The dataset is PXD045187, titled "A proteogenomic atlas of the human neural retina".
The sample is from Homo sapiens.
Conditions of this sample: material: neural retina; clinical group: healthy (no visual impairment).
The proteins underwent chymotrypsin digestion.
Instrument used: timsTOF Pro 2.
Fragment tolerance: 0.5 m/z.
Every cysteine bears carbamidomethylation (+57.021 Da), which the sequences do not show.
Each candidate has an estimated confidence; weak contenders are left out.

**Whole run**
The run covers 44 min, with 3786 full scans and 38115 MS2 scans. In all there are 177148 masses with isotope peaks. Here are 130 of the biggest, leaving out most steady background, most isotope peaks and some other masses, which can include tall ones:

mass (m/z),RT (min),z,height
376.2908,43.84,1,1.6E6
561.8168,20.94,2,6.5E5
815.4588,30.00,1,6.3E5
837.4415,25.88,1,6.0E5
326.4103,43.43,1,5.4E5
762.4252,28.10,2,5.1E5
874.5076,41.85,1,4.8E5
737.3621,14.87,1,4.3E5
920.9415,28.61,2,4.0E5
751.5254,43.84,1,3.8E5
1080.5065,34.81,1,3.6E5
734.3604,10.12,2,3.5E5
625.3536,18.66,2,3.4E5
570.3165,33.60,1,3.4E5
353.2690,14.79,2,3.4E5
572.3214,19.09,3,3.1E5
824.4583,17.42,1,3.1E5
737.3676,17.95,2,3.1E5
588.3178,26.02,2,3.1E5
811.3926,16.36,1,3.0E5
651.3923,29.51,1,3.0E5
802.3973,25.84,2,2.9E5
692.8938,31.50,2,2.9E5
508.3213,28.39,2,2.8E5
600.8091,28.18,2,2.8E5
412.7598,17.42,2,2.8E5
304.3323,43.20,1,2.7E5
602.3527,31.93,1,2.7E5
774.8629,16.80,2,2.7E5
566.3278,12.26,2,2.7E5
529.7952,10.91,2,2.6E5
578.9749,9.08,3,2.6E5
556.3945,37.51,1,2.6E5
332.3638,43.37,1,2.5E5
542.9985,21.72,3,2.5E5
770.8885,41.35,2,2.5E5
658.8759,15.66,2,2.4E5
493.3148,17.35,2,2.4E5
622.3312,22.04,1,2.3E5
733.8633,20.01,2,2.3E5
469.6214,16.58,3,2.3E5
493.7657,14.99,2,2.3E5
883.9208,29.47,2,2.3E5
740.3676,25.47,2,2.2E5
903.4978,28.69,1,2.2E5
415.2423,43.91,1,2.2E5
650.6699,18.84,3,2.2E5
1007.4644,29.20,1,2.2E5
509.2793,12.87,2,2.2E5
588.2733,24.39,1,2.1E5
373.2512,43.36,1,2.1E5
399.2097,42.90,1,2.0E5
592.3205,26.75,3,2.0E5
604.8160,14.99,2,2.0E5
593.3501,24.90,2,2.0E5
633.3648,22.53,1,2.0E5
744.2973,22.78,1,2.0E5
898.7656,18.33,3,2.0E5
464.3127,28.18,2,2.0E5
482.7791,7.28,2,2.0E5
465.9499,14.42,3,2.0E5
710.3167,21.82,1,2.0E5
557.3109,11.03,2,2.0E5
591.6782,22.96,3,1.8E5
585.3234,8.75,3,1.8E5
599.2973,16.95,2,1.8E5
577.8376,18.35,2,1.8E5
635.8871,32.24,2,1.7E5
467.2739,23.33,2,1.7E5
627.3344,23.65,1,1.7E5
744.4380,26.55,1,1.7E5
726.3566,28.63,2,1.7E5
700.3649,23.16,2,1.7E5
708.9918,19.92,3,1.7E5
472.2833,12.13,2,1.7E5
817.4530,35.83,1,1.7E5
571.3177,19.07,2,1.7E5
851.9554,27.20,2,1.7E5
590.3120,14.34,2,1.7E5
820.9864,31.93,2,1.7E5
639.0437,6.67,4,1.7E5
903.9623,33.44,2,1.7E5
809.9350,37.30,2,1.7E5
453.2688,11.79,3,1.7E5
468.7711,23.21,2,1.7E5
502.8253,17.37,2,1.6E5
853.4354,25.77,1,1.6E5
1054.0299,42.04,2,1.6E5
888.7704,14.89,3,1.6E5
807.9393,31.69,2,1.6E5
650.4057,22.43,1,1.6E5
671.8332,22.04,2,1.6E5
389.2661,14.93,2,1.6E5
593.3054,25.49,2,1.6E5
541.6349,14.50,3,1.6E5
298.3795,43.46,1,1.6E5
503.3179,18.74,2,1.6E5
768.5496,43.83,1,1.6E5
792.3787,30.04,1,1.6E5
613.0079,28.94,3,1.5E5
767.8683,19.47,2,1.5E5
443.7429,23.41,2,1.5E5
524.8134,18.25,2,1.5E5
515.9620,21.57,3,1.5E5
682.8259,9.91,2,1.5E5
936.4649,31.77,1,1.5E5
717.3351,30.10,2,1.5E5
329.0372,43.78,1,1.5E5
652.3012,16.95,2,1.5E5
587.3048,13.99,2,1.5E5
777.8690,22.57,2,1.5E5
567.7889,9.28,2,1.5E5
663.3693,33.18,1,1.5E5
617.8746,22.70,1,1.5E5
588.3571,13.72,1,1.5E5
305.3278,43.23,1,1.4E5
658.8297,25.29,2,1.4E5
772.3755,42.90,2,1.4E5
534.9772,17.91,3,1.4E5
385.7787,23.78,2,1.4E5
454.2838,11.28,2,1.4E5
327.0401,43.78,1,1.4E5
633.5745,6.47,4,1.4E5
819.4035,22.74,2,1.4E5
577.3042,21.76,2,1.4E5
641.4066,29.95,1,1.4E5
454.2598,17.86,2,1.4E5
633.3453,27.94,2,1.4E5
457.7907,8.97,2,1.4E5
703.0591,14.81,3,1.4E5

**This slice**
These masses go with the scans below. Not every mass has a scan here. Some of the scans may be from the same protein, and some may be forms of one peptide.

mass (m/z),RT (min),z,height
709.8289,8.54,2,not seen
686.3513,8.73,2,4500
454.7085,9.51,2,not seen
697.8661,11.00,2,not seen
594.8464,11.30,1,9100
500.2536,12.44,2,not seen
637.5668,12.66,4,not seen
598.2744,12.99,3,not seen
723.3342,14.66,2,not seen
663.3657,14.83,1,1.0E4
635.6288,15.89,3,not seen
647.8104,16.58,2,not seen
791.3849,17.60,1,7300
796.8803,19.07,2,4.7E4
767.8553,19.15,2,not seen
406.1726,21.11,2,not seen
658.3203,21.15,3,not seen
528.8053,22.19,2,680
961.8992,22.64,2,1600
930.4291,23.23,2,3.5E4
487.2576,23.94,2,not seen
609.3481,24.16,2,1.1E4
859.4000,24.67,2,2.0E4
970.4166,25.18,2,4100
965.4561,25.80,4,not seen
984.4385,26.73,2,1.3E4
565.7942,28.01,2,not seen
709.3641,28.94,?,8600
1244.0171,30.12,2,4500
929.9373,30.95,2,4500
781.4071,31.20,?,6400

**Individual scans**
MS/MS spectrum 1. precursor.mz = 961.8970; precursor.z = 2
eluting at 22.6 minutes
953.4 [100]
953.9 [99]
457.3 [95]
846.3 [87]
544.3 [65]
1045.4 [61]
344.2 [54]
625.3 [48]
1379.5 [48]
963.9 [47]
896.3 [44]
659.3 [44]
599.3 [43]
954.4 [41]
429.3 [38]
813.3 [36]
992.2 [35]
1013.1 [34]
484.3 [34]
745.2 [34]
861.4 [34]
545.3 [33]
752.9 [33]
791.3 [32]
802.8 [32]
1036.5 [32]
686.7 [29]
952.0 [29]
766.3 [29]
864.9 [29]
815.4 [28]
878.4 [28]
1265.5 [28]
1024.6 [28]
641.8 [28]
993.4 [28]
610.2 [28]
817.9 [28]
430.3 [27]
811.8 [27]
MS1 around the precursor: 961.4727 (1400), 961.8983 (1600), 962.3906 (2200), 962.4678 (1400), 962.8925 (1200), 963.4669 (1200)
Peptide: LDDISNGYDDSEDGGHTL
ID confidence: very strong
Matched peaks: 344.2 is b3, 429.3 is a4, 457.3 is b4, 484.3 is y5, 544.3 is b5, 599.3 is y6, 815.4 is y8, 861.4 is b8-NH3, 878.4 is b8, 896.3 is b17 2+ or y17-H2O 2+, 1045.4 is y10, 1265.5 is y12, 1379.5 is y13

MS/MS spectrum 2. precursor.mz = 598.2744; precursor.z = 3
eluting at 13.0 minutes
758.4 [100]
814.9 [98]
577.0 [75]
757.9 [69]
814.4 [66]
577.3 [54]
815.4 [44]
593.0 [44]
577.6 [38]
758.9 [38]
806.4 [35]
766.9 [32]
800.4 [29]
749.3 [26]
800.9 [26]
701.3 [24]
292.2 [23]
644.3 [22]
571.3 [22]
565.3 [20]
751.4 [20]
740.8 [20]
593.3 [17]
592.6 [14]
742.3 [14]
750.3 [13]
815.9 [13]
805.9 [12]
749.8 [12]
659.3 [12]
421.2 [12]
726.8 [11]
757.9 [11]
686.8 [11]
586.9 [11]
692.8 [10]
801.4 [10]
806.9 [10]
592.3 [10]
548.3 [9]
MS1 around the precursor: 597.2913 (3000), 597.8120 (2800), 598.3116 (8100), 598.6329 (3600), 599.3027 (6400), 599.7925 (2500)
Peptide: YQETHEKQQDLNIM(+15.99)
ID confidence: very strong
Matched peaks: 292.2 is b2, 421.2 is b3, 586.9 is b9 2+, 592.6 is precursor-H2O 3+, 644.3 is b10 2+, 659.3 is b5, 686.8 is y11 2+, 749.3 is y6, 751.4 is y12 2+, 757.9 is b12 2+, 814.4 is b13 2+

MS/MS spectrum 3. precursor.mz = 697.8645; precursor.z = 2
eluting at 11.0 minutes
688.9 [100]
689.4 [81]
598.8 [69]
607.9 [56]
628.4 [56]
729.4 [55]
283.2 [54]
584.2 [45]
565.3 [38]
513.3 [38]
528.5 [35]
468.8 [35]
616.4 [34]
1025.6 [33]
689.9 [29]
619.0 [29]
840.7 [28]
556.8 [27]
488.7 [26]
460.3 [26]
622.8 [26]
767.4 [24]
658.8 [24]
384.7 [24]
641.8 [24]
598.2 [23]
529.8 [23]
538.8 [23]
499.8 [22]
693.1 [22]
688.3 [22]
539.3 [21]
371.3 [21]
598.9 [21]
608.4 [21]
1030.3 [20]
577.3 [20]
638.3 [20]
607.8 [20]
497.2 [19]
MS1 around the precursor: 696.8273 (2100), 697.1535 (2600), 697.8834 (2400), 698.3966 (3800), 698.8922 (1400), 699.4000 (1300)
Peptide: EKITRTPQASTY
ID confidence: very strong
Matched peaks: 283.2 is y2, 371.3 is b3, 556.8 is b10 2+, 628.4 is b5, 688.9 is precursor-H2O 2+, 729.4 is b6, 767.4 is y7, 1025.6 is b9

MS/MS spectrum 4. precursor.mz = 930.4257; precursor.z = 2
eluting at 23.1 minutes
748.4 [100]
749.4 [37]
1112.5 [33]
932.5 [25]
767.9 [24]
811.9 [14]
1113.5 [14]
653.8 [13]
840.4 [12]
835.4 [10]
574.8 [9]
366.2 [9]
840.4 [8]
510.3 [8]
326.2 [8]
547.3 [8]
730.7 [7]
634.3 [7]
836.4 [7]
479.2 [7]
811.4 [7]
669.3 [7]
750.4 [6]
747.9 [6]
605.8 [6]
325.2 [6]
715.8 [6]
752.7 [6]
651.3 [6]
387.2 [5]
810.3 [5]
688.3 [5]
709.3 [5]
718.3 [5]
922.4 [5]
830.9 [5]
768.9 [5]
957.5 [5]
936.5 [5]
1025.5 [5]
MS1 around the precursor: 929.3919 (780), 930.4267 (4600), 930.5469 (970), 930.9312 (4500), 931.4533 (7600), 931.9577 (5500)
Peptide: SYDISEKTTSPPEVSGY
ID confidence: very strong
Matched peaks: 326.2 is y3, 366.2 is b3, 479.2 is b4, 574.8 is y11-H2O 2+ or y11-NH3 2+, 634.3 is y6-NH3, 651.3 is y6, 653.8 is b12 2+, 747.9 is y14 2+, 748.4 is y7, 749.4 is y7 13C, 767.9 is b14 2+, 835.4 is y8, 836.4 is y8 13C, 840.4 is b16 2+, 936.5 is y9, 1025.5 is b9, 1112.5 is b10, 1113.5 is b10 13C

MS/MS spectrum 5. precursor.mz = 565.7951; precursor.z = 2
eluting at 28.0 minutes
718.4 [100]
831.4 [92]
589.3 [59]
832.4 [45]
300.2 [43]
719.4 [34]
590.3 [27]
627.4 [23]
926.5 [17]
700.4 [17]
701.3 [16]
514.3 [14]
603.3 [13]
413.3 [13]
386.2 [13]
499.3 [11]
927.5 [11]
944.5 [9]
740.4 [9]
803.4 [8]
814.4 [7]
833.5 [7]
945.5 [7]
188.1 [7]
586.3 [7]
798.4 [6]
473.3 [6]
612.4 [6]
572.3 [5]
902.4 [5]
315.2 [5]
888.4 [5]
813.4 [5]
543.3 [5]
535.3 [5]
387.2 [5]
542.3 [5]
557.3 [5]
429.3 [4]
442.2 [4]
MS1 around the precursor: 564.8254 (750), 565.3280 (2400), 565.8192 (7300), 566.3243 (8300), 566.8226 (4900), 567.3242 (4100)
Peptide: DALLEGKAQW
ID confidence: very strong
Matched peaks: 188.1 is y1-NH3, 300.2 is b3, 315.2 is y2-H2O, 386.2 is y3-H2O, 413.3 is b4, 499.3 is y9-H2O 2+, 514.3 is y4-H2O or a5, 542.3 is b5, 572.3 is y5-NH3, 589.3 is y5, 590.3 is y5 13C, 700.4 is y6-H2O, 718.4 is y6, 719.4 is y6 13C, 798.4 is b8, 813.4 is y7-H2O, 814.4 is y7-NH3, 831.4 is y7, 832.4 is y7 13C, 926.5 is b9, 944.5 is y8, 945.5 is y8 13C

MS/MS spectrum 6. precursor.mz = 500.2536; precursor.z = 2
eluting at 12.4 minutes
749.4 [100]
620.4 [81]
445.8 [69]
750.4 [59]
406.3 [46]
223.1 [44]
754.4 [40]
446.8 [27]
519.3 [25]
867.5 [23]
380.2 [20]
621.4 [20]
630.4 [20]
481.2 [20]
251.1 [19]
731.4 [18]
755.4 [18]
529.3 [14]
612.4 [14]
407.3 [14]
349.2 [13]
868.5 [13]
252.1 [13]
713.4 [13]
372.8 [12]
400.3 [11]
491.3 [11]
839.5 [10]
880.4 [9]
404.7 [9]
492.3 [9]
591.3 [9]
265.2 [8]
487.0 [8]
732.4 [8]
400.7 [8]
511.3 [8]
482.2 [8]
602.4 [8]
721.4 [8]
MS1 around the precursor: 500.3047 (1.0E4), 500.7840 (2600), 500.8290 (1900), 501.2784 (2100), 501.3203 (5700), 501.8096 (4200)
Peptide: SYETIGKTT
ID confidence: very strong
Matched peaks: 223.1 is a2, 251.1 is b2, 349.2 is y3, 380.2 is b3, 406.3 is y4, 407.3 is y4 13C, 481.2 is b4, 482.2 is b4 13C, 491.3 is precursor-H2O 2+, 519.3 is y5, 602.4 is y6-H2O, 620.4 is y6, 621.4 is y6 13C, 731.4 is y7-H2O, 749.4 is y7, 750.4 is y7 13C, 880.4 is b8

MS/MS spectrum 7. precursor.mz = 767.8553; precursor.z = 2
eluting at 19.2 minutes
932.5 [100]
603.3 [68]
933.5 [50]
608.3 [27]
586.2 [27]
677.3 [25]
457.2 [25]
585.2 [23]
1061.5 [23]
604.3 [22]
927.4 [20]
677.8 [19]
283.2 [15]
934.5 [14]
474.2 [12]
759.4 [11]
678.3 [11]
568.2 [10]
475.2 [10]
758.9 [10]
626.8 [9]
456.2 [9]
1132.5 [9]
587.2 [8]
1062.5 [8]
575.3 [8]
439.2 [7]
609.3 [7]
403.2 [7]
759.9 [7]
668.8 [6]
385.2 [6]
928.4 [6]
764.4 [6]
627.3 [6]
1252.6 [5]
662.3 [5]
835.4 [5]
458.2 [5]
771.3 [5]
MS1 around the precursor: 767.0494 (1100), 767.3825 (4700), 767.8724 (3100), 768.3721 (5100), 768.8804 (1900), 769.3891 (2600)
Peptide: SGGSNAEPARPDITY
ID confidence: very strong
Matched peaks: 283.2 is y2, 385.2 is b5-H2O, 403.2 is b5, 456.2 is b6-H2O, 457.2 is b6-NH3, 458.2 is b6-NH3 13C, 474.2 is b6, 575.3 is a7, 585.2 is b7-H2O, 586.2 is b7-NH3, 587.2 is b7-NH3 13C, 603.3 is b7, 604.3 is b7 13C, 608.3 is y5, 609.3 is y5 13C, 626.8 is b13 2+, 677.3 is b14 2+, 758.9 is precursor-H2O 2+, 764.4 is y6, 771.3 is b9, 835.4 is y7, 927.4 is b10, 928.4 is b10 13C, 932.5 is y8, 933.5 is y8 13C, 1061.5 is y9, 1062.5 is y9 13C, 1132.5 is y10, 1252.6 is b13

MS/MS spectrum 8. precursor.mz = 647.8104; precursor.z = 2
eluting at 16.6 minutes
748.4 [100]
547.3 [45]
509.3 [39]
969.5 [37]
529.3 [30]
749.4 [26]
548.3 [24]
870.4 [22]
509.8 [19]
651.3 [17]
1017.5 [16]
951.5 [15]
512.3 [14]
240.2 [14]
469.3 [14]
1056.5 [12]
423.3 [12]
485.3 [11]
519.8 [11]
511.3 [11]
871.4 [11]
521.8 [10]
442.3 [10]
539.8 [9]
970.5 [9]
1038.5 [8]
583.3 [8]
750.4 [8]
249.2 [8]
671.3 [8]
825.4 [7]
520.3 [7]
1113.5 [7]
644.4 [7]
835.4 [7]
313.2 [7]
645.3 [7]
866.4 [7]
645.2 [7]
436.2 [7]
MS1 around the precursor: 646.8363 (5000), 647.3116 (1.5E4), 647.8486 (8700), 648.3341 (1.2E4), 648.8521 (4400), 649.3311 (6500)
Relative to scan 4, this peptide measures about 565.23 Da lighter. Shared peaks include scan 4's y6, y7 and y8. Moved by the same mass, divided by the ion's charge: scan 4's b10 to 547.3 (b5 here), b14 2+ to 485.3 (b9 2+ here).
Peptide: EKTTSPPEVSGY
ID confidence: very strong
Matched peaks: 240.2 is b2-H2O, 442.3 is b4-H2O, 485.3 is b9 2+, 529.3 is b5-H2O, 547.3 is b5, 583.3 is y11 2+, 644.4 is b6, 651.3 is y6, 748.4 is y7, 749.4 is y7 13C, 835.4 is y8, 870.4 is b8, 871.4 is b8 13C, 951.5 is b9-H2O, 969.5 is b9, 970.5 is b9 13C, 1038.5 is b10-H2O, 1056.5 is b10, 1113.5 is b11

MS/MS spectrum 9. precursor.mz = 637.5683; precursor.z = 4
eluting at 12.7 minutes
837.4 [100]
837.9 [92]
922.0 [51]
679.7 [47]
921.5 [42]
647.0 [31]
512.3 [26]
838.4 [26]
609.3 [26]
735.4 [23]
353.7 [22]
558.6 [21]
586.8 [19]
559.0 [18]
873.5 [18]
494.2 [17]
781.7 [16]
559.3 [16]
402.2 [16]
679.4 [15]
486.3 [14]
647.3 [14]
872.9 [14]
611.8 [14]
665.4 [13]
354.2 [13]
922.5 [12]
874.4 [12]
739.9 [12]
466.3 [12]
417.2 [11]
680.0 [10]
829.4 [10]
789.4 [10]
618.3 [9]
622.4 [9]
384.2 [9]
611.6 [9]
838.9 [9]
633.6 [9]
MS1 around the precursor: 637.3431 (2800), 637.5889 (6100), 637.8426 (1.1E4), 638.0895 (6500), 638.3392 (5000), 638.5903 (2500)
Peptide: KHMDPPPAPVQDRSPSPRHPDVS
ID confidence: strong
Matched peaks: 353.7 is b6 2+, 402.2 is b7 2+, 417.2 is y4, 486.3 is b9 2+, 494.2 is b4-H2O, 512.3 is b4, 609.3 is b5, 647.0 is y18 3+, 679.7 is y19 3+, 735.4 is b13 2+, 837.4 is y15 2+, 872.9 is y16 2+, 922.0 is y17 2+

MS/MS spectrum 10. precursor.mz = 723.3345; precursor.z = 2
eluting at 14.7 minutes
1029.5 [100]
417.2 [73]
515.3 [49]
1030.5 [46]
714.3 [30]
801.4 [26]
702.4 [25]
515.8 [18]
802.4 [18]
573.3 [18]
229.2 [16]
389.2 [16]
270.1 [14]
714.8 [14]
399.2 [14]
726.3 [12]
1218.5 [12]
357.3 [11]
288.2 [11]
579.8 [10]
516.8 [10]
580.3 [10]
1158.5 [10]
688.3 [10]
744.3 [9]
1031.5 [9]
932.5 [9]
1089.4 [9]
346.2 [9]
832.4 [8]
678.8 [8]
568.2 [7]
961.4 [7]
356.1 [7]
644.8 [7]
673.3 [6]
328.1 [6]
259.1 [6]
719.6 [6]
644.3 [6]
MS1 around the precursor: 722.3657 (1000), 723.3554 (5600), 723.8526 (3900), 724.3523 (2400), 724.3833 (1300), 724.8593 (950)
Peptide: ASEEPTEESEKPL
ID confidence: very strong
Matched peaks: 229.2 is y2, 270.1 is b3-H2O, 288.2 is b3, 357.3 is y3, 389.2 is a4, 399.2 is b4-H2O, 417.2 is b4, 515.3 is y9 2+, 573.3 is y5, 579.8 is y10 2+, 644.3 is y11 2+, 678.8 is y12-H2O 2+, 702.4 is y6, 714.3 is precursor-H2O 2+, 726.3 is b7-H2O, 744.3 is b7, 932.5 is y8, 1029.5 is y9, 1030.5 is y9 13C, 1089.4 is b10, 1158.5 is y10

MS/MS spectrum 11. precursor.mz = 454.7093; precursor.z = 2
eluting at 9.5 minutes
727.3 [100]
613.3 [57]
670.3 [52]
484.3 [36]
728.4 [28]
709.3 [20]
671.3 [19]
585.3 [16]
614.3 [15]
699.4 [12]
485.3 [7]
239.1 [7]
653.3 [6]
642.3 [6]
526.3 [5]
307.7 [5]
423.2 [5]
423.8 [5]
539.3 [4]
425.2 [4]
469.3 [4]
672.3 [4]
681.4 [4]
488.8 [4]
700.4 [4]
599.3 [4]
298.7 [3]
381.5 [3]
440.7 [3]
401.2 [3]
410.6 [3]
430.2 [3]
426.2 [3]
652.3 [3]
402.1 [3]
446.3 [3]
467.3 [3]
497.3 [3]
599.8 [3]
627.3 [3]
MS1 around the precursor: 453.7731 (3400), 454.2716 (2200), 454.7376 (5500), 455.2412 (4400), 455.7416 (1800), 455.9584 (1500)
Peptide: RTPEEGGY
ID confidence: very strong
Matched peaks: 239.1 is y2, 425.2 is y4, 467.3 is b4-NH3, 484.3 is b4, 485.3 is b4 13C, 585.3 is a5, 613.3 is b5, 614.3 is b5 13C, 642.3 is a6, 652.3 is b6-H2O, 653.3 is b6-NH3, 670.3 is b6, 671.3 is b6 13C, 699.4 is a7, 709.3 is b7-H2O, 727.3 is b7, 728.4 is b7 13C

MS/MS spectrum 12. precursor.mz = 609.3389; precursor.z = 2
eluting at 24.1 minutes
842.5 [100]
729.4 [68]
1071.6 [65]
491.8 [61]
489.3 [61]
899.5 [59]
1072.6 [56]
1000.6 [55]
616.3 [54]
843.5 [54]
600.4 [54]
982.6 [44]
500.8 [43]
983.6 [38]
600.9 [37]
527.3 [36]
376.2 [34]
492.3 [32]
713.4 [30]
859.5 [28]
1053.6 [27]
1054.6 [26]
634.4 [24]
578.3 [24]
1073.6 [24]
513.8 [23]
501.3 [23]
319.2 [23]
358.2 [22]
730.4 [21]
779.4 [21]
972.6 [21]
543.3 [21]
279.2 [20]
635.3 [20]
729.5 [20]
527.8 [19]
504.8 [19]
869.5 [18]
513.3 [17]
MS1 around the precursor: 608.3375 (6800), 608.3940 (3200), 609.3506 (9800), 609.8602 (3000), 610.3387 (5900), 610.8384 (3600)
Peptide: SGTIKEILGTAQ
ID confidence: very strong
Matched peaks: 319.2 is y3, 358.2 is y4-H2O, 376.2 is y4, 489.3 is y5, 500.8 is b10 2+, 600.4 is precursor-H2O 2+, 616.3 is b6, 729.4 is b7, 842.5 is b8, 843.5 is b8 13C, 859.5 is y8, 899.5 is b9, 972.6 is y9, 982.6 is b10-H2O, 1000.6 is b10, 1053.6 is b11-H2O, 1071.6 is b11, 1072.6 is b11 13C, 1073.6 is y10

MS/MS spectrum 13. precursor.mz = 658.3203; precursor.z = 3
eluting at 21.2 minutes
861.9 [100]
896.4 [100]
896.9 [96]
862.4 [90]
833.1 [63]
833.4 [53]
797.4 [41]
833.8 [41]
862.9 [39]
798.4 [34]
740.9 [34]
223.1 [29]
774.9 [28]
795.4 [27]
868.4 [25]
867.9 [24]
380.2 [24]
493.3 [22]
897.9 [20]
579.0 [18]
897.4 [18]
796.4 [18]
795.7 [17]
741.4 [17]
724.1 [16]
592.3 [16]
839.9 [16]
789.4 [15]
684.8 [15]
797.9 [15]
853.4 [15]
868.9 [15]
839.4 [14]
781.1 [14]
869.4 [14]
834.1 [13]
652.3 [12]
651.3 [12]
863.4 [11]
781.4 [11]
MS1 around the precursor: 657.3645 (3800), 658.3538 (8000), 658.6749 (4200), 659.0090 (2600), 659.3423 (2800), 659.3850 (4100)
Peptide: SYEIIEKTTRTPEEGGY
ID confidence: very strong
Matched peaks: 223.1 is a2, 380.2 is b3, 493.3 is b4, 651.3 is y6, 652.3 is precursor-H2O 3+, 740.9 is y13 2+, 774.9 is b13 2+, 797.4 is y14 2+, 839.4 is b14 2+, 861.9 is y15 2+, 867.9 is b15 2+, 896.4 is b16 2+

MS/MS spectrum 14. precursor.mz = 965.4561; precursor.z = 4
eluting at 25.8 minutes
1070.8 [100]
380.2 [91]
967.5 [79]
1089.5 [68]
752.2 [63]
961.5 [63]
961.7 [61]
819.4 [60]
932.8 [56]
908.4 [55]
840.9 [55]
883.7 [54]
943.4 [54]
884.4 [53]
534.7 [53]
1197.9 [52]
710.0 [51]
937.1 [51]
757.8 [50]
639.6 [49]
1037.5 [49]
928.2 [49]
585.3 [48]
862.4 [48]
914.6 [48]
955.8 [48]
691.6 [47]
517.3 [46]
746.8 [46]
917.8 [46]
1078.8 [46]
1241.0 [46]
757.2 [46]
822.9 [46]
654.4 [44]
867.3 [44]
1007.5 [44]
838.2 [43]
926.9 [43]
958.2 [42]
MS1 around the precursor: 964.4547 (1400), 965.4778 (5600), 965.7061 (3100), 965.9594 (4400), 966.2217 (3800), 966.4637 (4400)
Peptide: SYETIGKTTKTPEDGDYSYEIIEKTTRTPEEGGY
ID confidence: strong
Matched peaks: 380.2 is b3, 654.4 is b12 2+, 752.2 is y7, 908.4 is y8, 1089.5 is y29 3+

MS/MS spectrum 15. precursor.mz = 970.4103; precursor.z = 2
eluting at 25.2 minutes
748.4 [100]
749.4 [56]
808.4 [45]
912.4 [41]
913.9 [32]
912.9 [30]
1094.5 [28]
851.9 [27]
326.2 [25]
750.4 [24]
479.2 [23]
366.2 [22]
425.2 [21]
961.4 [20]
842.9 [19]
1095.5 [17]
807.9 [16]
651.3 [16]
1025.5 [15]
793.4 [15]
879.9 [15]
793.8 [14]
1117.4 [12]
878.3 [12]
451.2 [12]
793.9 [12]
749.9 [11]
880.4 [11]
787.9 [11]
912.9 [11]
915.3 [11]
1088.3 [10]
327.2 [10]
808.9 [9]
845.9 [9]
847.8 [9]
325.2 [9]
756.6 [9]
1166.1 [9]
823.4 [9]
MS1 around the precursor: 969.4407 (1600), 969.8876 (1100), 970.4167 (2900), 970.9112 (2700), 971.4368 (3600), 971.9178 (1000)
Relative to scan 4, this peptide measures about 79.97 Da heavier. Recurring here: that scan's b3, b4, b9, y3, y6 and y7. Moved by the same mass, divided by the ion's charge: that scan's b14 2+ to 807.9, b16 2+ to 879.9, y8 to 915.3, y14 2+ to 787.9.
Peptide: SYDISEKTTS(+79.97)PPEVSGY
ID confidence: very strong
Matched peaks: 326.2 is y3, 366.2 is b3, 425.2 is y4, 451.2 is a4, 479.2 is b4, 651.3 is y6, 748.4 is y7, 749.4 is y7 13C, 787.9 is y14 2+, 807.9 is b14 2+, 823.4 is b7, 879.9 is b16 2+, 915.3 is y8, 961.4 is precursor-H2O 2+, 1025.5 is b9, 1094.5 is b10-H3PO4, 1095.5 is b10-H3PO4 13C, 1117.4 is y10

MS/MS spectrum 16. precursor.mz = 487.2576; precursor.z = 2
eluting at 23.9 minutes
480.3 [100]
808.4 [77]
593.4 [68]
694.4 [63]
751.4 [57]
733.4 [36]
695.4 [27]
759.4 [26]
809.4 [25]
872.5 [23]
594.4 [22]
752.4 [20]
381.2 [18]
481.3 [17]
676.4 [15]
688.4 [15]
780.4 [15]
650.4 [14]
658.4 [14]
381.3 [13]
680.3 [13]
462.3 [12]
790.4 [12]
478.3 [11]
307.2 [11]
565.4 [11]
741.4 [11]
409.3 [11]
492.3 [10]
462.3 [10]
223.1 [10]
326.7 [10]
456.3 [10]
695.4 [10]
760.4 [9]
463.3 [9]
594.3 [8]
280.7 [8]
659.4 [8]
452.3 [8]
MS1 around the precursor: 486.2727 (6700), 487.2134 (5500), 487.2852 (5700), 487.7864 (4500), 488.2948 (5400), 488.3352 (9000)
Peptide: TLGHAITGGF
ID confidence: very strong
Matched peaks: 223.1 is y2, 381.2 is y4, 409.3 is b4, 452.3 is a5, 462.3 is b5-H2O, 478.3 is precursor-H2O 2+, 480.3 is b5, 481.3 is b5 13C, 565.4 is y6, 593.4 is b6, 594.3 is b6 13C, 676.4 is b7-H2O, 694.4 is b7, 695.4 is b7 13C, 733.4 is b8-H2O, 741.4 is y8-H2O, 751.4 is b8, 752.4 is b8 13C, 759.4 is y8, 760.4 is y8 13C, 780.4 is a9, 790.4 is b9-H2O, 808.4 is b9, 809.4 is b9 13C, 872.5 is y9

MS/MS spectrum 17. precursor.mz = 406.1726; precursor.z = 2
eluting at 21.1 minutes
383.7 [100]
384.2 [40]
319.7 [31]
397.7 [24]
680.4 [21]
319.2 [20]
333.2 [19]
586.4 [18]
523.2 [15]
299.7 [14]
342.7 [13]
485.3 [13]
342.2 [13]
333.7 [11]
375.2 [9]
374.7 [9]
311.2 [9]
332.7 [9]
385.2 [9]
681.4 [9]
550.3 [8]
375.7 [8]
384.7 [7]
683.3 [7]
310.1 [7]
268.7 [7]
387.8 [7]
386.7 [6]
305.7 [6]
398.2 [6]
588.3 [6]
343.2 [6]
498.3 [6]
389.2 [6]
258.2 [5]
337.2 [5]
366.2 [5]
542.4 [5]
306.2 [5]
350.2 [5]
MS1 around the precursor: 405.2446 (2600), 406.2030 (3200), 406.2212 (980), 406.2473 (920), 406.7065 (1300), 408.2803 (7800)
Peptide: unknown

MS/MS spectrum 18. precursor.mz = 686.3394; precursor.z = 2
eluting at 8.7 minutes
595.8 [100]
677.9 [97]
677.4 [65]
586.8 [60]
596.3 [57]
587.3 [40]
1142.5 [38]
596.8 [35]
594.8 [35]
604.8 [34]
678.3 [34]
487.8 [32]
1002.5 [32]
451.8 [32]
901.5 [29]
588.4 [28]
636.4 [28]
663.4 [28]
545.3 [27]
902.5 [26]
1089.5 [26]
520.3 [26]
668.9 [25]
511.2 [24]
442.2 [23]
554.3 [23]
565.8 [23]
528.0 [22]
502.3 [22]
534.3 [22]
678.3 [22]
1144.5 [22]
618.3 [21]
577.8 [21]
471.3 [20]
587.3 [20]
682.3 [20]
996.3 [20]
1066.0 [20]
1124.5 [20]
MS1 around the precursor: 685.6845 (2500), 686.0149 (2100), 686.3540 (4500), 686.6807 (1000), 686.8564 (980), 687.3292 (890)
Peptide: TKTTRTPDTSTY
ID confidence: very strong
Matched peaks: 545.3 is b10 2+, 588.4 is b5, 595.8 is b11 2+, 677.4 is precursor-H2O 2+, 901.5 is b8, 1002.5 is b9, 1089.5 is b10, 1124.5 is y10-H2O, 1142.5 is y10

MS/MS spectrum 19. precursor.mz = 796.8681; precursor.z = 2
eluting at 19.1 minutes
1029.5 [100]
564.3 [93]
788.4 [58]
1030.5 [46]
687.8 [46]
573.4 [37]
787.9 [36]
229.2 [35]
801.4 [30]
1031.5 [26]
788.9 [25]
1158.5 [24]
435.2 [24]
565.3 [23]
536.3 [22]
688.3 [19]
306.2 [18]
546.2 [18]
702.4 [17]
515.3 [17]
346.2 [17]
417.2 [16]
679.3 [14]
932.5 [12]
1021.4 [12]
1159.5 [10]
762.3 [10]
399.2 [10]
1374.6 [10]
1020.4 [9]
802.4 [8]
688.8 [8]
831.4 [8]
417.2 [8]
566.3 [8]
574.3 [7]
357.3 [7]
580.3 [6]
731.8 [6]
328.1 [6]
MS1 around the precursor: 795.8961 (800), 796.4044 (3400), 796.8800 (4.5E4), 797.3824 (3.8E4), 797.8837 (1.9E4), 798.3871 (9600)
Compared with scan 10, this peptide measures about 147.07 Da heavier. Shared peaks include scan 10's y2, y3, y5, y6, y8, y9, y9 2+ and y10. Moved by the same mass: scan 10's b3 to 435.2 (b4 here), b4 to 564.3 (b5 here).
Peptide: FASEEPTEESEKPL
ID confidence: very strong
Matched peaks: 229.2 is y2, 306.2 is b3, 357.3 is y3, 417.2 is b4-H2O, 435.2 is b4, 515.3 is y9 2+, 536.3 is a5, 546.2 is b5-H2O, 564.3 is b5, 565.3 is b5 13C, 573.4 is y5, 574.3 is y5 13C, 687.8 is y12 2+, 702.4 is y6, 762.3 is b7, 787.9 is precursor-H2O 2+, 831.4 is y7, 932.5 is y8, 1020.4 is b9, 1029.5 is y9, 1030.5 is y9 13C, 1158.5 is y10, 1159.5 is y10 13C, 1374.6 is y12

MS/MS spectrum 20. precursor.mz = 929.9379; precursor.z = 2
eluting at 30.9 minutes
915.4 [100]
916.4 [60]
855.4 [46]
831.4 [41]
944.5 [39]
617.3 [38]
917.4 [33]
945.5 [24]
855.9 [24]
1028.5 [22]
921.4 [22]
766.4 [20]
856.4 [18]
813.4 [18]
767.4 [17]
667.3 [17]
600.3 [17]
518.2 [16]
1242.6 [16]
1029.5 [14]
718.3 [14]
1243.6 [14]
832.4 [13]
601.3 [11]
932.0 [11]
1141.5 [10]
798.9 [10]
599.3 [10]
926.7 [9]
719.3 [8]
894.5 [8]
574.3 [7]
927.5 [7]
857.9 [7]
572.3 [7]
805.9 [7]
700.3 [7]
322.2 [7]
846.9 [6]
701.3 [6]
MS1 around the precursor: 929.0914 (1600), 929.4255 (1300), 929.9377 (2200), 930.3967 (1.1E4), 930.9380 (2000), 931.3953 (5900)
Peptide: GSNMQVTLIPTHDSEVM
ID confidence: very strong
Matched peaks: 518.2 is b5, 599.3 is b6-H2O, 600.3 is b6-NH3, 617.3 is b6, 700.3 is b7-H2O, 718.3 is b7, 719.3 is b7 13C, 805.9 is b15 2+, 813.4 is b8-H2O, 831.4 is b8, 832.4 is b8 13C, 855.4 is b16 2+, 857.9 is y15 2+, 915.4 is y8, 916.4 is y8 13C, 927.5 is b9-NH3, 944.5 is b9, 945.5 is b9 13C, 1028.5 is y9, 1029.5 is y9 13C, 1141.5 is y10, 1242.6 is y11, 1243.6 is y11 13C

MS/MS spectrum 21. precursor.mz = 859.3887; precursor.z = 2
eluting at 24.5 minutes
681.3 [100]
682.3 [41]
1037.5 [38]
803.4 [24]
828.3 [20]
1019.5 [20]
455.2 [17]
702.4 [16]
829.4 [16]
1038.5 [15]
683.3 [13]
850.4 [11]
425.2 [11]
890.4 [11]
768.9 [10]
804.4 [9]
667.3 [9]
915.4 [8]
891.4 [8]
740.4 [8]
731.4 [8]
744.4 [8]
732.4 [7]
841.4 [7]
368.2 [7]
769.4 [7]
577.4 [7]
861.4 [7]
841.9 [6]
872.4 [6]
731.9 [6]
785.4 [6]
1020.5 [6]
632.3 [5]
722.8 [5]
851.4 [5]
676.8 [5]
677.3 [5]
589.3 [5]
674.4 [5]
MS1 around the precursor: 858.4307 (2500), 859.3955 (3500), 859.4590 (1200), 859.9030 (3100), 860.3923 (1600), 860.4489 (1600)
Peptide: ETTEKITSFPESEGY
ID confidence: very strong
Matched peaks: 368.2 is y3, 455.2 is y4, 589.3 is b5, 632.3 is b11 2+, 674.4 is a6, 681.3 is y6, 682.3 is y6 13C, 702.4 is b6, 740.4 is b13 2+, 744.4 is y13 2+, 768.9 is b14 2+, 785.4 is b7-H2O, 803.4 is b7, 804.4 is b7 13C, 828.3 is y7, 850.4 is precursor-H2O 2+, 872.4 is b8-H2O, 890.4 is b8, 915.4 is y8, 1019.5 is b9-H2O, 1037.5 is b9, 1038.5 is b9 13C

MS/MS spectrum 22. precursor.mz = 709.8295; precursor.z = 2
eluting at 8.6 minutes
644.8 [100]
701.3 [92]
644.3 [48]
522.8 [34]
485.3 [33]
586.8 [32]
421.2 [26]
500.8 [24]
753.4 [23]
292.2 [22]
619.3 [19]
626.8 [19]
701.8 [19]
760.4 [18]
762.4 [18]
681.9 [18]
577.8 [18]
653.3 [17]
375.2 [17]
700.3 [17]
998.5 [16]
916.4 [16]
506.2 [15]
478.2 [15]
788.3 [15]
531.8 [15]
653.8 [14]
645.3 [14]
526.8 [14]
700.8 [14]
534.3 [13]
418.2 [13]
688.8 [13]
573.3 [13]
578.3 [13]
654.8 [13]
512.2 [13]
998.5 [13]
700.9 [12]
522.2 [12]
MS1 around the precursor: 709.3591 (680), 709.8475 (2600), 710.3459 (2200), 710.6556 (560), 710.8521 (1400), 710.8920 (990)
Compared with scan 2, the neutral mass is about 374.16 Da lighter. Recurring here: that scan's b2, b3, b9 2+ and b10 2+. Shifted by that mass: that scan's y6 to 375.2 (y3 here).
Peptide: YQETHEKQQDL
ID confidence: very strong
Matched peaks: 292.2 is b2, 375.2 is y3, 421.2 is b3, 485.3 is y4-H2O, 522.2 is b4, 522.8 is b8 2+, 586.8 is b9 2+, 644.3 is b10 2+, 700.8 is precursor-H2O 2+, 760.4 is y6, 788.3 is b6, 916.4 is b7, 998.5 is y8

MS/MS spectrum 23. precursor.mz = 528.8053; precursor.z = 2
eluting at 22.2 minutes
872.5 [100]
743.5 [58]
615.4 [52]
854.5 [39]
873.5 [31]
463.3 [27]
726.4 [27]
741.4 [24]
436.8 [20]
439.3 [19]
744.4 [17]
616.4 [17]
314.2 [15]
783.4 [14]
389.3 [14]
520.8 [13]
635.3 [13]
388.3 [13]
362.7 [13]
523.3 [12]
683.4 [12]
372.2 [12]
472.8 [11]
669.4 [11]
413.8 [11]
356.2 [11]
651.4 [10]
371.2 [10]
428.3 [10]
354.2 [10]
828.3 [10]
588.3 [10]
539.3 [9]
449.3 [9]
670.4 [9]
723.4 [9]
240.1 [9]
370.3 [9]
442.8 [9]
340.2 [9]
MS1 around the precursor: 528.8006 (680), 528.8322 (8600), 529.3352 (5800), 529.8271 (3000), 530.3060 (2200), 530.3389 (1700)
Peptide: AIEQNLGKAL
ID confidence: very strong
Matched peaks: 314.2 is b3, 370.3 is y4-H2O, 371.2 is y4-NH3, 388.3 is y4, 436.8 is y8 2+, 539.3 is b5-NH3, 615.4 is y6, 616.4 is y6 13C, 651.4 is b6-H2O, 669.4 is b6, 726.4 is b7, 743.5 is y7, 744.4 is y7 13C, 854.5 is b8, 872.5 is y8, 873.5 is y8 13C

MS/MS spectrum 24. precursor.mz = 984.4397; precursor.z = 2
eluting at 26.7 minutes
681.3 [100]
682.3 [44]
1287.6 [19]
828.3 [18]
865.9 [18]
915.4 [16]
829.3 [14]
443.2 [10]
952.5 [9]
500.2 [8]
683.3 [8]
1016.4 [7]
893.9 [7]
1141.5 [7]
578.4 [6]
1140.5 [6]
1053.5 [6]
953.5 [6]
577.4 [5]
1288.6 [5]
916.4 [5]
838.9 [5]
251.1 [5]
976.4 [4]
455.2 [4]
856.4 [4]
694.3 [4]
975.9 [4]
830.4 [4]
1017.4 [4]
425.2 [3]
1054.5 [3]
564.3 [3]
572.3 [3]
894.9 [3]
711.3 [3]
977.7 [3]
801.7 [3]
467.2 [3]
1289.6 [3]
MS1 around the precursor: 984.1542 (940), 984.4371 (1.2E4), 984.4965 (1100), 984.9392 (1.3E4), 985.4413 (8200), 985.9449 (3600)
Compared with scan 21, the neutral mass is about 250.10 Da heavier. The peaks in common include that scan's y4, y6, y7 and y8. Shifted by that mass, divided by the ion's charge: that scan's b6 to 952.5 (b8 here), b7 to 1053.5 (b9 here), b8 to 1140.5 (b10 here), b9 to 1287.6 (b11 here), b14 2+ to 893.9 (b16 2+ here).
Peptide: SYETTEKITSFPESEGY
ID confidence: very strong
Matched peaks: 251.1 is b2, 455.2 is y4, 564.3 is b5-H2O, 681.3 is y6, 682.3 is y6 13C, 711.3 is b6, 828.3 is y7, 893.9 is b16 2+, 915.4 is y8, 916.4 is y8 13C, 952.5 is b8, 953.5 is b8 13C, 1016.4 is y9, 1017.4 is y9 13C, 1053.5 is b9, 1054.5 is b9 13C, 1140.5 is b10, 1287.6 is b11, 1288.6 is b11 13C

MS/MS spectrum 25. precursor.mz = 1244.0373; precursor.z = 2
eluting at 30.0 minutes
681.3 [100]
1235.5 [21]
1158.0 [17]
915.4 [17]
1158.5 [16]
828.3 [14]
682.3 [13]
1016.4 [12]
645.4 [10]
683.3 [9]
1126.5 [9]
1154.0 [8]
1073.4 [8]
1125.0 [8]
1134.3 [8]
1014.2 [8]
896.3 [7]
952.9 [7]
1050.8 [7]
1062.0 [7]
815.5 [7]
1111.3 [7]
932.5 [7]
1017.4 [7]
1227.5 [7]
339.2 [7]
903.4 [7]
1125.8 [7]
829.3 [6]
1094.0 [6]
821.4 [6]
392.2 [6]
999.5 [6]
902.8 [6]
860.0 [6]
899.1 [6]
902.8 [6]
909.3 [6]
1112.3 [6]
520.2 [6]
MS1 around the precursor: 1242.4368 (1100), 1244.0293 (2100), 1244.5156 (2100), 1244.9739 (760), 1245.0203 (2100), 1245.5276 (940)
Relative to scan 24, this peptide measures about 519.20 Da heavier. The peaks in common include scan 24's y6, y7, y8 and y9. Shifted by that mass, divided by the ion's charge: that scan's b16 2+ to 1154.0 (b21 2+ here).
Peptide: GDPSYSYETTEKITSFPESEGY
ID confidence: very strong
Matched peaks: 339.2 is b4-H2O, 520.2 is b5, 681.3 is y6, 682.3 is y6 13C, 828.3 is y7, 829.3 is y7 13C, 915.4 is y8, 1016.4 is y9, 1017.4 is y9 13C, 1073.4 is a10, 1154.0 is b21 2+, 1158.0 is y20 2+

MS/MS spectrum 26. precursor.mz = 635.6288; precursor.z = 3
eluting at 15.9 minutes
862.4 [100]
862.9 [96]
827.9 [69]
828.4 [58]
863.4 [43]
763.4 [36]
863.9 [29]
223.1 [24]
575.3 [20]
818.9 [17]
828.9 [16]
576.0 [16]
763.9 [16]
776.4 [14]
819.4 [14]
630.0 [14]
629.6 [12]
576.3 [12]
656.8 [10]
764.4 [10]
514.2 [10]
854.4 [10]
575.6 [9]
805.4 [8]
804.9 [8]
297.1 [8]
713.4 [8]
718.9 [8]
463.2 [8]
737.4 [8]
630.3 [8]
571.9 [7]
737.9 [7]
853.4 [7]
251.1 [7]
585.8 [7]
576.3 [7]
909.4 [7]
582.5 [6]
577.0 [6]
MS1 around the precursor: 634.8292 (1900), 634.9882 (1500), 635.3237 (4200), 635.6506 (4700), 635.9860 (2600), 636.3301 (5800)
Peptide: SYETIGKTTKTPEDGDY
ID confidence: strong
Matched peaks: 223.1 is a2, 251.1 is b2, 297.1 is y2, 575.3 is b16 3+, 630.0 is precursor-H2O 3+, 718.9 is b13 2+, 763.4 is y14 2+, 776.4 is b14 2+, 804.9 is b15 2+, 818.9 is y15-H2O 2+, 827.9 is y15 2+, 853.4 is b16-H2O 2+, 862.4 is b16 2+, 909.4 is y16 2+

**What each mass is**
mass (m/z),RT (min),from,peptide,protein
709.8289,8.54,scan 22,YQETHEKQQDL,MAP1B
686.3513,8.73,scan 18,TKTTRTPDTSTY,MAP1B
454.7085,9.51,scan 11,RTPEEGGY,MAP1B
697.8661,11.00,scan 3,EKITRTPQASTY,MAP1B
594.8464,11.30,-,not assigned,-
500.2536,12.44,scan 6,SYETIGKTT,MAP1B
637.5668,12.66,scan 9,KHMDPPPAPVQDRSPSPRHPDVS,MAP1B
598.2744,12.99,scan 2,YQETHEKQQDLNIM(+15.99),MAP1B
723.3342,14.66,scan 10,ASEEPTEESEKPL,MAP1B
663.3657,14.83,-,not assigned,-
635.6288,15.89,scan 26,SYETIGKTTKTPEDGDY,MAP1B
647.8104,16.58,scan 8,EKTTSPPEVSGY,MAP1B
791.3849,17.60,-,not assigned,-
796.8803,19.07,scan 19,FASEEPTEESEKPL,MAP1B
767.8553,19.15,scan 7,SGGSNAEPARPDITY,CHCHD2
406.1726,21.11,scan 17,not assigned,-
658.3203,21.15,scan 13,SYEIIEKTTRTPEEGGY,MAP1B
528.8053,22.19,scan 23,AIEQNLGKAL,MAP1B
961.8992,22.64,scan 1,LDDISNGYDDSEDGGHTL,MAP1B
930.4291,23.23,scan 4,SYDISEKTTSPPEVSGY,MAP1B
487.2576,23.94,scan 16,TLGHAITGGF,CHCHD2
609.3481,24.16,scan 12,SGTIKEILGTAQ,RPL12
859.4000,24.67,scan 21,ETTEKITSFPESEGY,MAP1B
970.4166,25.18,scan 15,SYDISEKTTS(+79.97)PPEVSGY,MAP1B
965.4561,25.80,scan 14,SYETIGKTTKTPEDGDYSYEIIEKTTRTPEEGGY,MAP1B
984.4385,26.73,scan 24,SYETTEKITSFPESEGY,MAP1B
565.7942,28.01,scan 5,DALLEGKAQW,MAP1B (or a close relative)
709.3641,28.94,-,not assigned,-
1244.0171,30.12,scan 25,GDPSYSYETTEKITSFPESEGY,MAP1B
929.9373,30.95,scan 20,GSNMQVTLIPTHDSEVM,MAP1B
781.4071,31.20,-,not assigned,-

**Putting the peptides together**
- Scans 1, 2, 3, 4, 5, 6, 8, 9, 10, 11, 13, 14, 15, 18, 19, 20, 21, 22, 23, 24, 25 and 26: 21 peptides of Microtubule-associated protein 1B (MAP1B, P46821). These scans cover residues 1922-1972, 1984-2023, 2029-2040, 2046-2057, 2110-2123, 2196-2218, 2226-2235, 2403-2429 and 2433-2446 of its 2468 residues. 1 of the peptides could also come from a close relative.
- Scans 7 and 16: 2 peptides of Coiled-coil-helix-coiled-coil-helix domain-containing protein 2 (CHCHD2, Q9Y6H1). These scans cover residues 75-99 of its 151 residues.